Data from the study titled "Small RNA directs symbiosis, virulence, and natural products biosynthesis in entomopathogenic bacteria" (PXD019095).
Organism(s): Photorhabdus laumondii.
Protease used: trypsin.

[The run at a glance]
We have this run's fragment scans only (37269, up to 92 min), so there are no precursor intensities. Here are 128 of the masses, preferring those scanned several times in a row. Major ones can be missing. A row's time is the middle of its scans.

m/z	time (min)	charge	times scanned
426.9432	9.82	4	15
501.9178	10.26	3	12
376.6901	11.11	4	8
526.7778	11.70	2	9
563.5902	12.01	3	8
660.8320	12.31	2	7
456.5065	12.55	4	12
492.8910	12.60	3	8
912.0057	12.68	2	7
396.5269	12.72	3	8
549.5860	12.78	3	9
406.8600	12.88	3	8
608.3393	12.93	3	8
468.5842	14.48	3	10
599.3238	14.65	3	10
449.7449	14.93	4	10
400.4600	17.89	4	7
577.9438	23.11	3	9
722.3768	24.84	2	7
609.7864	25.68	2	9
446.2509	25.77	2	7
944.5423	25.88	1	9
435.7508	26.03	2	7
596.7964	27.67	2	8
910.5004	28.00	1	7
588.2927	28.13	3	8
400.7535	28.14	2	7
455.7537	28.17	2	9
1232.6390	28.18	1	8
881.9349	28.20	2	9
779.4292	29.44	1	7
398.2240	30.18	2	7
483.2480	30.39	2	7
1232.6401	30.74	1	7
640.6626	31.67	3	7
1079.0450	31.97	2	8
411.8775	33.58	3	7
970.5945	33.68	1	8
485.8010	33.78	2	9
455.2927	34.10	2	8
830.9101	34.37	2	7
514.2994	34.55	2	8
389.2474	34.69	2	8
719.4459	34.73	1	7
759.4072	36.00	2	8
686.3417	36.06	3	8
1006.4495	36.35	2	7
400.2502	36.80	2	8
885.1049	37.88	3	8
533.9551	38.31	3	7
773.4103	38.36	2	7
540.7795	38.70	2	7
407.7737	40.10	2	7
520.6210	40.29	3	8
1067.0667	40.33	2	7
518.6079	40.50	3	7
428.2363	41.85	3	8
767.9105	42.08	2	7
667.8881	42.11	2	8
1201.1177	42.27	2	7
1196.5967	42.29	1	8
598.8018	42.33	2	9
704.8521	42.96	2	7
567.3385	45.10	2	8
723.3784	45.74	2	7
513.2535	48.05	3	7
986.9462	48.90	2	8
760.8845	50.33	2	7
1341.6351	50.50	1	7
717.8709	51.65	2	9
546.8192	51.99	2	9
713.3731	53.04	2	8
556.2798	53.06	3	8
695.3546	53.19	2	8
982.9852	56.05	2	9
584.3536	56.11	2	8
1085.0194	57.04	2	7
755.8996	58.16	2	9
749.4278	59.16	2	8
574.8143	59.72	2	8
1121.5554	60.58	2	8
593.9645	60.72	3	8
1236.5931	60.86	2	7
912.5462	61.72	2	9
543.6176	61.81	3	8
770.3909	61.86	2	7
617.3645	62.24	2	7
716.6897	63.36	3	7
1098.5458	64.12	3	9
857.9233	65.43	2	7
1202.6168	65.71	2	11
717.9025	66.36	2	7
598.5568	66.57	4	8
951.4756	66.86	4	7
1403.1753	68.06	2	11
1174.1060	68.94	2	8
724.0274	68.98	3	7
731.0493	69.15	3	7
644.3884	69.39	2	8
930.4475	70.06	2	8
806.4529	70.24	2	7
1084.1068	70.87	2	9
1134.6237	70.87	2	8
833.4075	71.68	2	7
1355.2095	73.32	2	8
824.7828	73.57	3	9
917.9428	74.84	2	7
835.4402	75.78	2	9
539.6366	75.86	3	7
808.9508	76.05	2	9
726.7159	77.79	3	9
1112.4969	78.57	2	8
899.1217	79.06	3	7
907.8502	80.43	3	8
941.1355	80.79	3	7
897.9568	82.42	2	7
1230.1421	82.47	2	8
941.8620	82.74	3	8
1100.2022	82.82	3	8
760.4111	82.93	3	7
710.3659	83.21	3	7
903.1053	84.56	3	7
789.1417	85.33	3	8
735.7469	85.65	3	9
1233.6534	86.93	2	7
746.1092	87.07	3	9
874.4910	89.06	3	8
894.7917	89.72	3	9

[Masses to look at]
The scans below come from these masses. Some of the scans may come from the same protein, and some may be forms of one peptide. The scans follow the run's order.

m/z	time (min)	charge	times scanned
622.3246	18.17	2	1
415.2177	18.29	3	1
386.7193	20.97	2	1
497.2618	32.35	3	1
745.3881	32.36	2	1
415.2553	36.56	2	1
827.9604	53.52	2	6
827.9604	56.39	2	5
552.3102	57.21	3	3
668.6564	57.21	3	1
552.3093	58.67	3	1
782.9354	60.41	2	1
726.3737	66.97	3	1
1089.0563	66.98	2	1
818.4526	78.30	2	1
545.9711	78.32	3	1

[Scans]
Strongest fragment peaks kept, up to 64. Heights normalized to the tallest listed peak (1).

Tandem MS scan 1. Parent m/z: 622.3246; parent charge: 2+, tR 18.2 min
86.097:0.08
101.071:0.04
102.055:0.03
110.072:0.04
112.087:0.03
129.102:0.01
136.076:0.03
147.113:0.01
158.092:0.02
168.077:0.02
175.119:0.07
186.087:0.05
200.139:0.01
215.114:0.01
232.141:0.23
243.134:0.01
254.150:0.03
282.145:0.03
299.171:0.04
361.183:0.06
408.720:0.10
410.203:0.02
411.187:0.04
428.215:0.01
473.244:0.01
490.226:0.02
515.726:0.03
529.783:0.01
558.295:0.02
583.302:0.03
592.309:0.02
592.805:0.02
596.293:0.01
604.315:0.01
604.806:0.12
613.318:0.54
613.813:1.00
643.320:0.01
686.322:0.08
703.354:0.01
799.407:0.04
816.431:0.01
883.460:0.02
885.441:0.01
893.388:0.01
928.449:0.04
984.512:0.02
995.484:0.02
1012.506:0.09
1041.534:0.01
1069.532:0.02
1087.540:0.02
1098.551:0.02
Explained peaks: y1 +R (175.119) | y2 +G (232.141) | y3 +E (361.183) | y4 +E (490.226) | y6 +GR (703.354) | y7 +L (816.431) | y7++ (408.720) | y8++ +E (473.244) | y9++ +I (529.783) | y10++ +G (558.295) | b2 +QG (186.087) | b3 +I (299.171) | b4 +E (428.215) | b8 (883.460) | b9 +E (1012.506) | b10 +G (1069.532) | y2-NH3 (215.114) | y6-NH3 (686.322) | y7-NH3 (799.407) | y8-NH3 (928.449) | y9-NH3 (1041.534) | y10-NH3 (1098.551) | b2-H2O (168.077) | b3-NH3 (282.145) | b4-H2O (410.203) | b4-NH3 (411.187) | b9-NH3 (995.484) | a1 (101.071) | a2 (158.092) | a9 (984.512) | p-H2O++ (613.318) | p-NH3++ (613.813) | internal-IE (243.134) | imm. L/I (86.097) | imm. E (102.055) | imm. R-NH3 (112.087)
First choice: QGIELGREEGR (99%)
From: Rpn family recombination-promoting nuclease/putative transposase (GPY51_05565, A0A6L9JGC1)

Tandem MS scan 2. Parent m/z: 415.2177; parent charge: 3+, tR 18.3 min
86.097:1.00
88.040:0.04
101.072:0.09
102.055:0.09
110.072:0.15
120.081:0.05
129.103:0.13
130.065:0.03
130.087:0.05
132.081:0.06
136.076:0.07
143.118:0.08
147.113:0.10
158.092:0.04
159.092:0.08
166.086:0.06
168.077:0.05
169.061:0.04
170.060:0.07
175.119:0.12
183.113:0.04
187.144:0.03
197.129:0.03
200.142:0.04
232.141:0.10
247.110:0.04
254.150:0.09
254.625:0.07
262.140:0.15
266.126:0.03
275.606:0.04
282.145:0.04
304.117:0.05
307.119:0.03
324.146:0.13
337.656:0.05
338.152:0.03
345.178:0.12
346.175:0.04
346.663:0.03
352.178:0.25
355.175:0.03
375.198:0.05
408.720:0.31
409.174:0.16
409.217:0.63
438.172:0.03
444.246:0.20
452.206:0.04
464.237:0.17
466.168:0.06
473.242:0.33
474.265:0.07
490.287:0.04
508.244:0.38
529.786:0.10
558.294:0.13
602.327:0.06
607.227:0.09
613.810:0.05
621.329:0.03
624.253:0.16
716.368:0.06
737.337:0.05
The same neutral mass as scan 1, at another charge and at about the same time. Recurring here: scan 1's y1, y2, y7++, y8++, y9++ and y10++.
Explained peaks: y1 +R (175.119) | y2 +G (232.141) | y6++ (352.178) | y7++ +L (408.720) | y8++ +E (473.242) | y9++ +I (529.786) | y10++ +G (558.294) | y8-H2O++ (464.237) | b2-H2O (168.077) | b2-NH3 (169.061) | b3-NH3 (282.145) | a1 (101.072) | a2 (158.092) | p-H2O+++ (409.217) | imm. L/I (86.097) | imm. E (102.055)
First choice: QGIELGREEGR (99%)
From: Rpn family recombination-promoting nuclease/putative transposase (GPY51_05565, A0A6L9JGC1)
Another precursor seems to contribute: WHQDGLVM(ox)DK/3 at m/z 415.53, with y1 (147.113) | y2 (262.140) | b2 (324.146) | y3 (409.174) | b3 (452.206) | y4 (508.244) | y5 (621.329) | b5 (624.253) | b6 (737.337)

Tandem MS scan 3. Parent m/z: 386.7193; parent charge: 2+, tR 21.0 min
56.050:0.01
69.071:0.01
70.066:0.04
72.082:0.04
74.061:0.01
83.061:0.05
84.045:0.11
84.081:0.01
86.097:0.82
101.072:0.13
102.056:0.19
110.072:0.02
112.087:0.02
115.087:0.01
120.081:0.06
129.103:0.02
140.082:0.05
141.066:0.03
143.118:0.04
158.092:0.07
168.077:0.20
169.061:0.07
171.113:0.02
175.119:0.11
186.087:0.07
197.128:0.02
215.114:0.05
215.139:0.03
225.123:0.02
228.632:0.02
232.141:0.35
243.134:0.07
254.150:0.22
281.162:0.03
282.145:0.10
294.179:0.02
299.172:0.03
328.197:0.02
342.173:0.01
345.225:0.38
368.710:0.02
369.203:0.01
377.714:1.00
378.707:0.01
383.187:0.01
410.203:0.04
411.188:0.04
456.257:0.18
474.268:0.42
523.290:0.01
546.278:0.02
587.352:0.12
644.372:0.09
Relative to scan 2, the neutral mass is about 471.21 Da lighter. Shared peaks include that scan's y1 and y2. Moved by the same mass, divided by the ion's charge: that scan's y9++ to 294.179 (y5++ here).
Explained peaks: y1 +R (175.119) | y2 +G (232.141) | y3 +L (345.225) | y4 +E (474.268) | y5 +I (587.352) | y5++ (294.179) | y6 +G (644.372) | b2 +QG (186.087) | b3 +I (299.172) | y2-NH3 (215.114) | y3-NH3 (328.197) | y4-H2O (456.257) | y4-H2O++ (228.632) | b2-H2O (168.077) | b2-NH3 (169.061) | b3-H2O (281.162) | b3-NH3 (282.145) | b4-H2O (410.203) | b4-NH3 (411.188) | b5-H2O (523.290) | a1 (101.072) | a2 (158.092) | p-H2O++ (377.714) | internal-GI-CO (143.118) | internal-GI (171.113) | internal-IE-CO (215.139) | internal-IE-H2O (225.123) | internal-IE (243.134) | imm. E-H2O (84.045) | imm. L/I (86.097) | imm. E (102.056) | imm. R-NH3 (112.087)
First choice: QGIELGR (99%)
From: Rpn family recombination-promoting nuclease/putative transposase (GPY51_05565, A0A6L9JGC1)

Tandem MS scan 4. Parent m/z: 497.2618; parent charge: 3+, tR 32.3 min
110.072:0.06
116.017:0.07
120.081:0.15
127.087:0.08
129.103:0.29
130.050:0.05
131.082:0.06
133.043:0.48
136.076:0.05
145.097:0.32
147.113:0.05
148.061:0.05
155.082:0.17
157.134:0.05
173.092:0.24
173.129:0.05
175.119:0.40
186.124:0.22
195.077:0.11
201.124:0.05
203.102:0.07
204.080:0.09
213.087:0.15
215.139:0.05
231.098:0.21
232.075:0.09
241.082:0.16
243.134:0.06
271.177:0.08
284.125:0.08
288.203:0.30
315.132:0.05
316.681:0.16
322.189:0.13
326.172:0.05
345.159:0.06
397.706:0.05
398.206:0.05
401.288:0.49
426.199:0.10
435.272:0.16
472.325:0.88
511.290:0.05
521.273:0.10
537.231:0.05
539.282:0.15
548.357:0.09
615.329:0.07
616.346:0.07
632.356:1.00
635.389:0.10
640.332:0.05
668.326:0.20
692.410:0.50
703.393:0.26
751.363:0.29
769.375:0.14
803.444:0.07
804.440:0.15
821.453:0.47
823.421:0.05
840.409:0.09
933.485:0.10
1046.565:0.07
Explained peaks: y1 +R (175.119) | y2 +L (288.203) | y3 +L (401.288) | y4 +A (472.325) | y5 +C(cam) (632.356) | y5++ (316.681) | y6 +A (703.393) | y7 +T (804.440) | y8 +E (933.485) | y9 +L (1046.565) | y11++ +GK (616.346) | y2-NH3 (271.177) | y5-NH3 (615.329) | b2-H2O (241.082) | b4-H2O (426.199) | b5-H2O (539.282) | b6-H2O (668.326) | b7-H2O (769.375) | b8-H2O (840.409) | a2 (231.098) | internal-GK (186.124) | internal-AC(cam)-CO (204.080) | internal-LE-CO (215.139) | internal-AC(cam) (232.075) | internal-LE (243.134) | internal-C(cam)AL (345.159) | imm. C(cam) (133.043)
First choice: EEGKLETAC(cam)ALLR (99%)
From: Rpn family recombination-promoting nuclease/putative transposase (GPY51_05565, A0A6L9JGC1)
Another precursor seems to contribute: ATEGSIIFR/2 at m/z 497.27, with b2 (173.092) | y2 (322.189) | y3 (435.272) | y4 (548.357) | y5 (635.389) | y6 (692.410) | y7 (821.453)

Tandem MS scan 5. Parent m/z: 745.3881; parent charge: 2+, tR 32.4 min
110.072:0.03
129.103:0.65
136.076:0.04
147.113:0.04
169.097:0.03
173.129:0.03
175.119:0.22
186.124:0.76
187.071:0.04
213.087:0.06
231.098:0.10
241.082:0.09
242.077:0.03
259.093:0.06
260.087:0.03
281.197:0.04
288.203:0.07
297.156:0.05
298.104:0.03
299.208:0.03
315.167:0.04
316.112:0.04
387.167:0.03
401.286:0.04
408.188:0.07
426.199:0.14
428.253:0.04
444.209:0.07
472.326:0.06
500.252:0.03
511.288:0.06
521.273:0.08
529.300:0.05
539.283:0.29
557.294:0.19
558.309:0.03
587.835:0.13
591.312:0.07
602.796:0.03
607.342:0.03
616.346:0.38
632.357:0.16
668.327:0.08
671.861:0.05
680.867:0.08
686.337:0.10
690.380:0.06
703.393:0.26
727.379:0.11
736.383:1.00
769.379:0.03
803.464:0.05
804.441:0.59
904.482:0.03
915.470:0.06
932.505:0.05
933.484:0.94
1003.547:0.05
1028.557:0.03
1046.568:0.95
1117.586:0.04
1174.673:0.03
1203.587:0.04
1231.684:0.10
Same neutral mass as scan 4, in a different charge state and at about the same time. Recurring here: scan 4's y3, y4, y5, y6, y7, y8, y9 and y11++.
Explained peaks: y1 +R (175.119) | y2 +L (288.203) | y3 +L (401.286) | y4 +A (472.326) | y5 +C(cam) (632.357) | y6 +A (703.393) | y7 +T (804.441) | y8 +E (933.484) | y9 +L (1046.568) | y10 +K (1174.673) | y10++ (587.835) | y11 +G (1231.684) | y11++ (616.346) | y12++ +E (680.867) | b2 +EE (259.093) | b3 +G (316.112) | b4 +K (444.209) | b5 +L (557.294) | b6 +E (686.337) | y8-H2O (915.470) | y9-H2O (1028.557) | y11-H2O++ (607.342) | y12-H2O++ (671.861) | b2-H2O (241.082) | b3-H2O (298.104) | b4-H2O (426.199) | b5-H2O (539.283) | b6-H2O (668.327) | b7-H2O (769.379) | a2 (231.098) | a5 (529.300) | p-H2O++ (736.383) | internal-GK (186.124) | internal-EG (187.071) | internal-EGK-H2O (297.156) | internal-GKL (299.208) | internal-EGK (315.167) | internal-EGKL (428.253)
First choice: EEGKLETAC(cam)ALLR (99%)
From: Rpn family recombination-promoting nuclease/putative transposase (GPY51_05565, A0A6L9JGC1)

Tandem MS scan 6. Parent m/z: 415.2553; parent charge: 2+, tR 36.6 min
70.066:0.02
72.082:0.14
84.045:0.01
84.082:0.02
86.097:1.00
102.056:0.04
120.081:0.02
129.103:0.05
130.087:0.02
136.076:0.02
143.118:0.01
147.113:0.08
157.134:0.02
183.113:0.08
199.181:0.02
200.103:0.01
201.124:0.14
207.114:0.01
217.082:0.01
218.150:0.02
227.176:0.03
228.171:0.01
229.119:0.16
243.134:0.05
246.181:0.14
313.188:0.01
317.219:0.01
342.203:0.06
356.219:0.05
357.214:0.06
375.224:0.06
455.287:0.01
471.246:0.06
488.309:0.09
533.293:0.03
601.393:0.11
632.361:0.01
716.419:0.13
Explained peaks: y1 +K (147.113) | y2 +V (246.181) | y3 +E (375.224) | y4 +I (488.309) | y5 +I (601.393) | y6 +D (716.419) | b2 +LD (229.119) | b3 +I (342.203) | b4 +I (455.287) | y1-H2O (129.103) | y1-NH3 (130.087) | y2-H2O (228.171) | y3-H2O (357.214) | a2 (201.124) | internal-II-CO (199.181) | internal-II (227.176) | internal-IE (243.134) | internal-IIE (356.219) | internal-DIIE (471.246) | imm. V (72.082) | imm. E-H2O (84.045) | imm. K-NH3 (84.082) | imm. L/I (86.097) | imm. E (102.056)
First choice: LDIIEVK (99%)
From: tRNA-cytidine(32) 2-sulfurtransferase (ttcA, Q7N3Y7)

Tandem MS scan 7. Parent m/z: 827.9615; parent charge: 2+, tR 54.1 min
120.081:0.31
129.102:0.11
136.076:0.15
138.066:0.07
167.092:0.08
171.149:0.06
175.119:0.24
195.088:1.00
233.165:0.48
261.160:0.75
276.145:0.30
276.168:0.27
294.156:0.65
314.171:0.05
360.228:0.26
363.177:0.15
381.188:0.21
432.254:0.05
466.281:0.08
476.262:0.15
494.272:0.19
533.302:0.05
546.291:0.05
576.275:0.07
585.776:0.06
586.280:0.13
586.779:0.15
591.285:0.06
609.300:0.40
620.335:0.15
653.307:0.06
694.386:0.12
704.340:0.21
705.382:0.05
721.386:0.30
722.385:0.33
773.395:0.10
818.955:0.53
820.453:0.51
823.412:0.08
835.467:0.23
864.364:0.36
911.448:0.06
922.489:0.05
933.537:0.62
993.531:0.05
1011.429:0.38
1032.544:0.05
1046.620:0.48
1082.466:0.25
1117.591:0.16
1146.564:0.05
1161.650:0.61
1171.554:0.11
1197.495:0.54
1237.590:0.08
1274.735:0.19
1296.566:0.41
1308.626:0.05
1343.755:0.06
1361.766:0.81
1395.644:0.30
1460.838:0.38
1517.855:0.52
Explained peaks: y1 +R (175.119) | y4 +GLS (432.254) | y5 +T (533.302) | y6 +S (620.335) | y7 +T (721.386) | y8 +V (820.453) | y9 +I (933.537) | y10 +I (1046.620) | y11 +D (1161.650) | y12 +L (1274.735) | y13 +S (1361.766) | y14 +V (1460.838) | y15 +G (1517.855) | b2 +HG (195.088) | b3 +V (294.156) | b4 +S (381.188) | b5 +L (494.272) | b6 +D (609.300) | b7 +I (722.385) | b8 +I (835.467) | y13-H2O (1343.755) | b3-H2O (276.145) | b4-H2O (363.177) | b5-H2O (476.262) | b6-H2O (591.285) | a2 (167.092) | a5 (466.281) | a7 (694.386) | p-H2O++ (818.955)
First choice: HGVSLDIIVTSTGLSR (99%)
From: Rpn family recombination-promoting nuclease/putative transposase (GPY51_05565, A0A6L9JGC1)
Another precursor seems to contribute: LFVVDAFC(cam)GANADTR/2 at m/z 828.40, with b2 (261.160) | y2 (276.168) | b3 (360.228) | y5 (576.275) | y7 (704.340) | y8 (864.364) | y9 (1011.429) | y10 (1082.466) | y11 (1197.495) | y12 (1296.566) | y13 (1395.644)

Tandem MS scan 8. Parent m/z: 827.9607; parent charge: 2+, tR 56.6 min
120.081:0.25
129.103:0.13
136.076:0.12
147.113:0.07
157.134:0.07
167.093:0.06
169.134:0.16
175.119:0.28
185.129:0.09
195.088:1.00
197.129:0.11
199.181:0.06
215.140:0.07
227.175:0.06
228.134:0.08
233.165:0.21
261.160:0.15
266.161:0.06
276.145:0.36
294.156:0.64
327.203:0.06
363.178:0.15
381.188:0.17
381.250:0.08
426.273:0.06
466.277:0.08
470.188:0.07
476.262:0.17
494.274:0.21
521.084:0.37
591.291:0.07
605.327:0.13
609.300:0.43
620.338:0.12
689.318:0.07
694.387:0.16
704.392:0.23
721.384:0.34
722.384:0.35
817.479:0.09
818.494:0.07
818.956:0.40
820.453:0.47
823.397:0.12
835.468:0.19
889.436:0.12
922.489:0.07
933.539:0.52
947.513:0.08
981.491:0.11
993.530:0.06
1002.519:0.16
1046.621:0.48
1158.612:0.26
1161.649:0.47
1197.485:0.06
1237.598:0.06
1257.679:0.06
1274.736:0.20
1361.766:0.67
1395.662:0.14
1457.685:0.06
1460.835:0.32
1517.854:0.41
The same precursor as scan 7, but 3 min later. Recurring here: that scan's y8, y9, y10, y11, y12, y13, y14 and y15.
Explained peaks: y1 +R (175.119) | y6 (620.338) | y7 +T (721.384) | y8 +V (820.453) | y9 +I (933.539) | y10 +I (1046.621) | y11 +D (1161.649) | y12 +L (1274.736) | y13 +S (1361.766) | y14 +V (1460.835) | y15 +G (1517.854) | b2 +HG (195.088) | b3 +V (294.156) | b4 +S (381.188) | b5 +L (494.274) | b6 +D (609.300) | b7 +I (722.384) | b8 +I (835.468) | b3-H2O (276.145) | b4-H2O (363.178) | b5-H2O (476.262) | b6-H2O (591.291) | a2 (167.093) | a3 (266.161) | a5 (466.277) | a7 (694.387) | p-H2O++ (818.956) | internal-II-CO (199.181) | internal-II (227.175)
First choice: HGVSLDIIVTSTGLSR (99%)
From: Rpn family recombination-promoting nuclease/putative transposase (GPY51_05565, A0A6L9JGC1)

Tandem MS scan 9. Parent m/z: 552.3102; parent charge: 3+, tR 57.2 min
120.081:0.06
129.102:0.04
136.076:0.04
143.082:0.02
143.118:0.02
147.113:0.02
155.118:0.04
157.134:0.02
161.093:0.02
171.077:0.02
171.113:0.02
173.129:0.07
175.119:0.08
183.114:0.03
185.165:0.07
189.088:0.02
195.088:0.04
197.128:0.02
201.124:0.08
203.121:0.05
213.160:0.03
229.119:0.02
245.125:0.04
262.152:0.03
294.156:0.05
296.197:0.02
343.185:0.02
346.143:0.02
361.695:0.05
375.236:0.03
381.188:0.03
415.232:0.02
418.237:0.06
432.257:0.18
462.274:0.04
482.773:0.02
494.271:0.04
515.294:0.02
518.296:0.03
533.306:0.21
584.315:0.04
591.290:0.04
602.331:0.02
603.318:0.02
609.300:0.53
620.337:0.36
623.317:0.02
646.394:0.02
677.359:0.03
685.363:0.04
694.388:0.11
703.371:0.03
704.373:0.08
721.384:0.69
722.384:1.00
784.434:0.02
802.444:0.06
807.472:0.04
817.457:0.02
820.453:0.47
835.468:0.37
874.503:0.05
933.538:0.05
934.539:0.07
Same neutral mass as scan 7, in a different charge state, but 3 min later. The peaks in common include that scan's b8, y1, y4, y5, y6, y7, y8 and y9.
Explained peaks: y1 +R (175.119) | y2 +S (262.152) | y3 +L (375.236) | y4 +G (432.257) | y5 +T (533.306) | y6 +S (620.337) | y7 +T (721.384) | y8 +V (820.453) | y9 +I (933.538) | b2 +HG (195.088) | b3 +V (294.156) | b4 +S (381.188) | b5 +L (494.271) | b6 +D (609.300) | b7 +I (722.384) | b7++ (361.695) | b8 +I (835.468) | b8++ (418.237) | b9 +V (934.539) | b10++ +T (518.296) | y2-NH3 (245.125) | y4-NH3 (415.232) | y5-H2O (515.294) | y6-H2O (602.331) | y7-H2O (703.371) | y8-H2O (802.444) | b6-H2O (591.290) | b7-H2O (704.373) | b8-H2O (817.457) | a7 (694.388) | a8 (807.472) | internal-GL-CO (143.118) | internal-TS-CO (161.093) | internal-TS-H2O (171.077) | internal-GL (171.113) | internal-SL-CO (173.129) | internal-SL-H2O (183.114) | internal-IV-CO (185.165) | internal-TS (189.088) | internal-SL (201.124) | internal-IV (213.160) | internal-LD (229.119)
First choice: HGVSLDIIVTSTGLSR (99%)
From: Rpn family recombination-promoting nuclease/putative transposase (GPY51_05565, A0A6L9JGC1)

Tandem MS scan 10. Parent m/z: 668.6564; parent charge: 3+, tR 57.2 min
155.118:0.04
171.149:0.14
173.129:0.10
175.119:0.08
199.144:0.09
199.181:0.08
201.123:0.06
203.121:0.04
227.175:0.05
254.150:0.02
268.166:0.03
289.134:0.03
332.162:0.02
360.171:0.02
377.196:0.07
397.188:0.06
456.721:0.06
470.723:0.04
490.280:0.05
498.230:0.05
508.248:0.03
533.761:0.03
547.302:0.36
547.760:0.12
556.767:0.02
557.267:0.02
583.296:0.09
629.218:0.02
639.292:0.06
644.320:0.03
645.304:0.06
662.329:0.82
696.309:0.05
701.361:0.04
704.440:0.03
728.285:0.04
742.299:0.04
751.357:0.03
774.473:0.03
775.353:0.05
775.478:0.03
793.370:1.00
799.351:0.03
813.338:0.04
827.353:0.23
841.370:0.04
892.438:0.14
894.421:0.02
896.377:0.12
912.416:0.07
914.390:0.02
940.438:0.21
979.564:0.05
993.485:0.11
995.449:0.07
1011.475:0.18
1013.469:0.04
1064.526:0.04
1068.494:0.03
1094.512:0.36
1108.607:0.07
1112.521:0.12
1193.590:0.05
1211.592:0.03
Explained peaks: no assignments
First choice: none found

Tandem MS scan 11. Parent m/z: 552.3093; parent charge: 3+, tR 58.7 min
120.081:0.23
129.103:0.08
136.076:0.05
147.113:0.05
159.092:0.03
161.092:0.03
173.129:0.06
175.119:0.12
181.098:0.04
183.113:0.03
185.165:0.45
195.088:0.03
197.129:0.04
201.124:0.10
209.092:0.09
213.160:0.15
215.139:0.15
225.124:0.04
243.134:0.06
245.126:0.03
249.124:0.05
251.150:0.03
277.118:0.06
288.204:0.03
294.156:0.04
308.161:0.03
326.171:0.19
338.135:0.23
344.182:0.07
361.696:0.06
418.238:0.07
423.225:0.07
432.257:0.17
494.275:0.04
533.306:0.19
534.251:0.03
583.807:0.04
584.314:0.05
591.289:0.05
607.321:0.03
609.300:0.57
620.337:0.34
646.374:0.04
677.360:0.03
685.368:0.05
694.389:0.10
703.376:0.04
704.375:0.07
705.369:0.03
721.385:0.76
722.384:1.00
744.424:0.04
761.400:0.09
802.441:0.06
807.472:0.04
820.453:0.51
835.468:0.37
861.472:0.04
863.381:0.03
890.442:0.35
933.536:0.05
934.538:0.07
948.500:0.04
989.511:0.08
Same neutral mass as scan 8, at another charge, but 2 min later. Recurring here: that scan's b6, b7, b8, y1, y6, y7, y8 and y9.
Explained peaks: y1 +R (175.119) | y4 +GLS (432.257) | y5 +T (533.306) | y6 +S (620.337) | y7 +T (721.385) | y8 +V (820.453) | y9 +I (933.536) | b2 +HG (195.088) | b3 +V (294.156) | b5 +SL (494.275) | b6 +D (609.300) | b7 +I (722.384) | b7++ (361.696) | b8 +I (835.468) | b8++ (418.238) | b9 +V (934.538) | y2-NH3 (245.126) | y7-H2O (703.376) | y8-H2O (802.441) | b6-H2O (591.289) | b7-H2O (704.375) | a7 (694.389) | a8 (807.472) | internal-SL-CO (173.129) | internal-SL-H2O (183.113) | internal-IV-CO (185.165) | internal-SL (201.124) | internal-IV (213.160) | b7-H2O isotope (705.369)
First choice: HGVSLDIIVTSTGLSR (99%)
From: Rpn family recombination-promoting nuclease/putative transposase (GPY51_05565, A0A6L9JGC1)

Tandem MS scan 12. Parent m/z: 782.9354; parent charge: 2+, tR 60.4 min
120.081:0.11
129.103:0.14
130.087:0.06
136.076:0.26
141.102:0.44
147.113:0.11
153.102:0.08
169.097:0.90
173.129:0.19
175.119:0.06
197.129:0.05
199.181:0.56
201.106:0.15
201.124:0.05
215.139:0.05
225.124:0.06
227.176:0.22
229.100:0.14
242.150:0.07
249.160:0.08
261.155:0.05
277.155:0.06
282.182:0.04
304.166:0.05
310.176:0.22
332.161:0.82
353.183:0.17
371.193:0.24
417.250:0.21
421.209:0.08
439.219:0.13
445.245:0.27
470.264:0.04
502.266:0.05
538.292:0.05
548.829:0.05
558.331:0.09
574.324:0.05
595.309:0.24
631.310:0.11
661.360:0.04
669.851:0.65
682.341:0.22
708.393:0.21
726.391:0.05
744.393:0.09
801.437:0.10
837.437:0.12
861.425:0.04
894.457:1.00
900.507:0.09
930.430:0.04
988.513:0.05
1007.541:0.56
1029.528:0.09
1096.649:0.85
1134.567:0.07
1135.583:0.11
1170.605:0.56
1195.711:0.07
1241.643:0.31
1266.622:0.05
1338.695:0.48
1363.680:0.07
Explained peaks: y1 +K (147.113) | y2 +Y (310.176) | y3 +E (439.219) | y4 +V (538.292) | y5 +G (595.309) | y6 +L (708.393) | y7 +E (837.437) | y8 +G (894.457) | y9 +L (1007.541) | y10 +Y (1170.605) | y11 +A (1241.643) | y12 +P (1338.695) | y12++ (669.851) | y13++ +L (726.391) | b2 +IL (227.176) | b5 +PAY (558.331) | y1-H2O (129.103) | y1-NH3 (130.087) | y3-H2O (421.209) | a2 (199.181) | internal-PA-CO (141.102) | internal-PA (169.097) | internal-YL-CO (249.160) | internal-YL (277.155) | internal-LPA (282.182) | internal-PAY (332.161) | internal-LPAY (445.245) | internal-PAYLG (502.266) | internal-PAYLGE (631.310) | imm. Y (136.076)
First choice: ILPAYLGELGVEYK (99%)
From: tRNA-cytidine(32) 2-sulfurtransferase (ttcA, Q7N3Y7)

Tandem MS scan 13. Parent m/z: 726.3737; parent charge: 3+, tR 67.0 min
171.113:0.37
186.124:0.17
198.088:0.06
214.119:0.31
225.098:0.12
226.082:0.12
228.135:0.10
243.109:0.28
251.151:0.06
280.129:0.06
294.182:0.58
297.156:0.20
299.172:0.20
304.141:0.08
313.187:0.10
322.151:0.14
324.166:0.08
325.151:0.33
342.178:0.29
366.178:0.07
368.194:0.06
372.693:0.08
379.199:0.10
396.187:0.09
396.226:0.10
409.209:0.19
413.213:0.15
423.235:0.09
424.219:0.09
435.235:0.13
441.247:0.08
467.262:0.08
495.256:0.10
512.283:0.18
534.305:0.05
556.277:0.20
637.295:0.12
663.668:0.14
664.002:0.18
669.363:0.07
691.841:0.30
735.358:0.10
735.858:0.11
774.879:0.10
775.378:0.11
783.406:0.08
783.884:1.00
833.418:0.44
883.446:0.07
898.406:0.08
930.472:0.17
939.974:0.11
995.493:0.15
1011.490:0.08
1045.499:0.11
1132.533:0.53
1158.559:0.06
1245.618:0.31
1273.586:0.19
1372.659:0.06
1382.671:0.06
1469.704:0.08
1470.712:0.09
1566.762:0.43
Explained peaks: y2 +FK (294.182) | y3 +D (409.209) | y4 +F (556.277) | y5 +L (669.363) | y6 +N (783.406) | y7 +F (930.472) | y8 +D (1045.499) | y9 +S (1132.533) | y10 +L (1245.618) | y11 +H (1382.671) | y11++ (691.841) | y12 +S (1469.704) | y12++ (735.358) | y13 +P (1566.762) | y13++ (783.884) | y14++ +V (833.418) | y16++ +NV (939.974) | b2 +AV (171.113) | b3 +Q (299.172) | b4 +N (413.213) | b5 +V (512.283) | y13-H2O++ (774.879) | y13-NH3++ (775.378) | y17-NH3++ (995.493) | b4-NH3 (396.187) | b5-NH3 (495.256) | internal-NV-CO (186.124) | internal-NV (214.119) | internal-SH (225.098) | internal-VQ (228.135) | internal-QN (243.109) | internal-HL (251.151) | internal-PSH-H2O (304.141) | internal-NVV (313.187) | internal-PSH (322.151) | internal-VQN (342.178) | internal-PSHL (435.235) | internal-VQNV (441.247) | internal-PSHLSD (637.295) | y12++ isotope (735.858) | y12 isotope (1470.712)
First choice: AVQNVVPSHLSDFNLFDFK (99%)
From: tRNA-cytidine(32) 2-sulfurtransferase (ttcA, Q7N3Y7)

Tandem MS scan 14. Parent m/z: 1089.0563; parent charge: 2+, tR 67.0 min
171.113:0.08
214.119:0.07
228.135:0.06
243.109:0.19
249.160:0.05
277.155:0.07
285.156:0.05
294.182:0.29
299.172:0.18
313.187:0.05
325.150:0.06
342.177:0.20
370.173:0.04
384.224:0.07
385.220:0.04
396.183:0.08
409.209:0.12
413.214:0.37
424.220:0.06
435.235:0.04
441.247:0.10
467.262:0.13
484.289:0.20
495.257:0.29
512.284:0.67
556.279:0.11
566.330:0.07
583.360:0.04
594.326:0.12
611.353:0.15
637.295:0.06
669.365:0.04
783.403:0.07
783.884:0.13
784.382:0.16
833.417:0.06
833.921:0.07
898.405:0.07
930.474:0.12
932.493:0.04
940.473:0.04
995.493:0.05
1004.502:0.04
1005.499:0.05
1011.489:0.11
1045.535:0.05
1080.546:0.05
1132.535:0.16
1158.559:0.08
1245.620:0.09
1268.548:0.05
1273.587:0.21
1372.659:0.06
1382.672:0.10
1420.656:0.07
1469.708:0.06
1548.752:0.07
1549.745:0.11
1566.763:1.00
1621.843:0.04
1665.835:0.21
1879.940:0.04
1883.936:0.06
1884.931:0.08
Same neutral mass as scan 13, at another charge and at about the same time. The peaks in common include that scan's y7, y9, y10, y11, y12, y13, y13++ and y14++.
Explained peaks: y2 +FK (294.182) | y3 +D (409.209) | y4 +F (556.279) | y5 +L (669.365) | y6 +N (783.403) | y7 +F (930.474) | y9 +SD (1132.535) | y10 +L (1245.620) | y11 +H (1382.672) | y12 +S (1469.708) | y13 +P (1566.763) | y13++ (783.884) | y14 +V (1665.835) | y14++ (833.417) | b2 +AV (171.113) | b3 +Q (299.172) | b4 +N (413.214) | b5 +V (512.284) | b6 +V (611.353) | b9 +PSH (932.493) | b15 (1621.843) | b17 +FD (1883.936) | y2-NH3 (277.155) | y13-H2O (1548.752) | y13-NH3 (1549.745) | y17-NH3++ (995.493) | b4-NH3 (396.183) | b5-NH3 (495.257) | b6-NH3 (594.326) | a4 (385.220) | a5 (484.289) | a6 (583.360) | p-NH3++ (1080.546) | internal-NV (214.119) | internal-VQ (228.135) | internal-QN (243.109) | internal-NVV (313.187) | internal-VQN (342.177) | internal-PSHL (435.235) | internal-VQNV (441.247) | internal-PSHLSD (637.295) | y13++ isotope (784.382) | y14++ isotope (833.921) | b17 isotope (1884.931)
First choice: AVQNVVPSHLSDFNLFDFK (99%)
From: tRNA-cytidine(32) 2-sulfurtransferase (ttcA, Q7N3Y7)

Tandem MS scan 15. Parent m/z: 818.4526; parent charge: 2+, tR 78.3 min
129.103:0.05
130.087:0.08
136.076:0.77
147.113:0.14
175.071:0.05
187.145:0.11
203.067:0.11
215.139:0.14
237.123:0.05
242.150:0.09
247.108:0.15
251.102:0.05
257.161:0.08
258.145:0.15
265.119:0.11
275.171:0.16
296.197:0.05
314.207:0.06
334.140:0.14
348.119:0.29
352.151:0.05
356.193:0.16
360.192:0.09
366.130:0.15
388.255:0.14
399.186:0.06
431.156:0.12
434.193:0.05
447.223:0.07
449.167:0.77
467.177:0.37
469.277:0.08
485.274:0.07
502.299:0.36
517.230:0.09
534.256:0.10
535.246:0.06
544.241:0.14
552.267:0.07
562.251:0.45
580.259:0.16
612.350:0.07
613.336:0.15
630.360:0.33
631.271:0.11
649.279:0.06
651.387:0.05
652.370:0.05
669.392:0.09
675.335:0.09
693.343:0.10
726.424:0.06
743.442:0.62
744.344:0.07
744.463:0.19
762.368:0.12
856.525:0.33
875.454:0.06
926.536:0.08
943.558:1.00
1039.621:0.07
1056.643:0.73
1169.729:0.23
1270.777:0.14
Explained peaks: y1 +K (147.113) | y2 +Q (275.171) | y3 +L (388.255) | y4 +N (502.299) | y5 +Q (630.360) | y6 +L (743.442) | y7 +I (856.525) | y8 +S (943.558) | y9 +L (1056.643) | y10 +L (1169.729) | y11 +T (1270.777) | b2 +DS (203.067) | b3 +Y (366.130) | b4 +T (467.177) | b5 +L (580.259) | b6 +L (693.343) | y1-H2O (129.103) | y1-NH3 (130.087) | y2-H2O (257.161) | y2-NH3 (258.145) | y4-NH3 (485.274) | y5-NH3 (613.336) | y8-NH3 (926.536) | y9-NH3 (1039.621) | b3-H2O (348.119) | b4-H2O (449.167) | b5-H2O (562.251) | b6-H2O (675.335) | b7-H2O (762.368) | b8-H2O (875.454) | a2 (175.071) | a5 (552.267) | internal-TL-CO (187.145) | internal-TL (215.139) | internal-YT-CO (237.123) | internal-LQ (242.150) | internal-YT-H2O (247.108) | internal-SY (251.102) | internal-YT (265.119) | internal-LLS-H2O (296.197) | internal-LLS (314.207) | internal-SYT-H2O (334.140) | internal-SYT (352.151) | internal-LQN (356.193) | internal-ILQN (469.277) | imm. Y (136.076)
First choice: DSYTLLSILQNLQK (99%)
From: tRNA-cytidine(32) 2-sulfurtransferase (ttcA, Q7N3Y7)

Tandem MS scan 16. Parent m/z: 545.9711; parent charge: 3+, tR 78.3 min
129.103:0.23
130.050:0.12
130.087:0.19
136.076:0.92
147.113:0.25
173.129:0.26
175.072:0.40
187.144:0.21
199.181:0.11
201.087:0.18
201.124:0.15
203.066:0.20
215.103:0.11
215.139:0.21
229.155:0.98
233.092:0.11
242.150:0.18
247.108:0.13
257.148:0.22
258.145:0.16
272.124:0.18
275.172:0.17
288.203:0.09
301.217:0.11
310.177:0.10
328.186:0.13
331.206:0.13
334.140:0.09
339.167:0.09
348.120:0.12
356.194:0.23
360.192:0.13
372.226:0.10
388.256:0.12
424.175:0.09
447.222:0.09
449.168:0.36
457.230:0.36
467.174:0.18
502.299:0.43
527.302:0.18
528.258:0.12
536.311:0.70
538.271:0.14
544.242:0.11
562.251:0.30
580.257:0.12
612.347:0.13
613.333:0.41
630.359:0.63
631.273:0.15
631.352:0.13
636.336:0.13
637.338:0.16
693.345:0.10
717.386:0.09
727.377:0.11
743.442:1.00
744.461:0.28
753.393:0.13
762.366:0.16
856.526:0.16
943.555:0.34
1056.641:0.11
The same neutral mass as scan 15, in a different charge state and at about the same time. The peaks in common include scan 15's y2, y3, y4, y5, y6, y7, y8 and y9.
Explained peaks: y1 +K (147.113) | y2 +Q (275.172) | y3 +L (388.256) | y4 +N (502.299) | y5 +Q (630.359) | y6 +L (743.442) | y6++ (372.226) | y7 +I (856.526) | y8 +S (943.555) | y9 +L (1056.641) | b2 +DS (203.066) | b4 +YT (467.174) | b5 +L (580.257) | b6 +L (693.345) | y1-H2O (129.103) | y1-NH3 (130.087) | y2-NH3 (258.145) | y5-NH3 (613.333) | b3-H2O (348.120) | b4-H2O (449.168) | b5-H2O (562.251) | b7-H2O (762.366) | a2 (175.072) | internal-LS-CO (173.129) | internal-TL-CO (187.144) | internal-LS (201.124) | internal-TL (215.139) | internal-LQ (242.150) | internal-LQN (356.194) | imm. Y (136.076) | y5 isotope (631.352)
First choice: DSYTLLSILQNLQK (99%)
From: tRNA-cytidine(32) 2-sulfurtransferase (ttcA, Q7N3Y7)

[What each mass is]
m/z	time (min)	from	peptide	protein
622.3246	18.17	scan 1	QGIELGREEGR	Rpn family recombination-promoting nuclease/putative transposase (A0A6L9JGC1)
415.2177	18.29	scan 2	QGIELGREEGR	Rpn family recombination-promoting nuclease/putative transposase (A0A6L9JGC1)
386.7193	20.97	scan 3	QGIELGR	Rpn family recombination-promoting nuclease/putative transposase (A0A6L9JGC1)
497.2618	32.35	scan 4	EEGKLETAC(cam)ALLR	Rpn family recombination-promoting nuclease/putative transposase (A0A6L9JGC1)
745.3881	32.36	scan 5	EEGKLETAC(cam)ALLR	Rpn family recombination-promoting nuclease/putative transposase (A0A6L9JGC1)
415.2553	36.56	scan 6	LDIIEVK	ttcA
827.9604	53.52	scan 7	HGVSLDIIVTSTGLSR	Rpn family recombination-promoting nuclease/putative transposase (A0A6L9JGC1)
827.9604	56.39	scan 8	HGVSLDIIVTSTGLSR	Rpn family recombination-promoting nuclease/putative transposase (A0A6L9JGC1)
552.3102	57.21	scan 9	HGVSLDIIVTSTGLSR	Rpn family recombination-promoting nuclease/putative transposase (A0A6L9JGC1)
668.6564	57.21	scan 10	unknown	-
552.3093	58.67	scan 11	HGVSLDIIVTSTGLSR	Rpn family recombination-promoting nuclease/putative transposase (A0A6L9JGC1)
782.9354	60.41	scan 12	ILPAYLGELGVEYK	ttcA
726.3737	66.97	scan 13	AVQNVVPSHLSDFNLFDFK	ttcA
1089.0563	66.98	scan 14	AVQNVVPSHLSDFNLFDFK	ttcA
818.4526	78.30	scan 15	DSYTLLSILQNLQK	ttcA
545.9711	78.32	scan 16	DSYTLLSILQNLQK	ttcA

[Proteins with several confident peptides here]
- Scans 1, 2, 3, 4, 5, 7, 8, 9 and 11: 4 peptides of Rpn family recombination-promoting nuclease/putative transposase (GPY51_05565, A0A6L9JGC1). These scans cover residues 261-271 and 280-308 of its 316 residues.
- Scans 6, 12, 13, 14, 15 and 16: 4 peptides of tRNA-cytidine(32) 2-sulfurtransferase (ttcA, Q7N3Y7). These scans cover residues 48-61, 85-98, 242-260 and 300-306 of its 306 residues.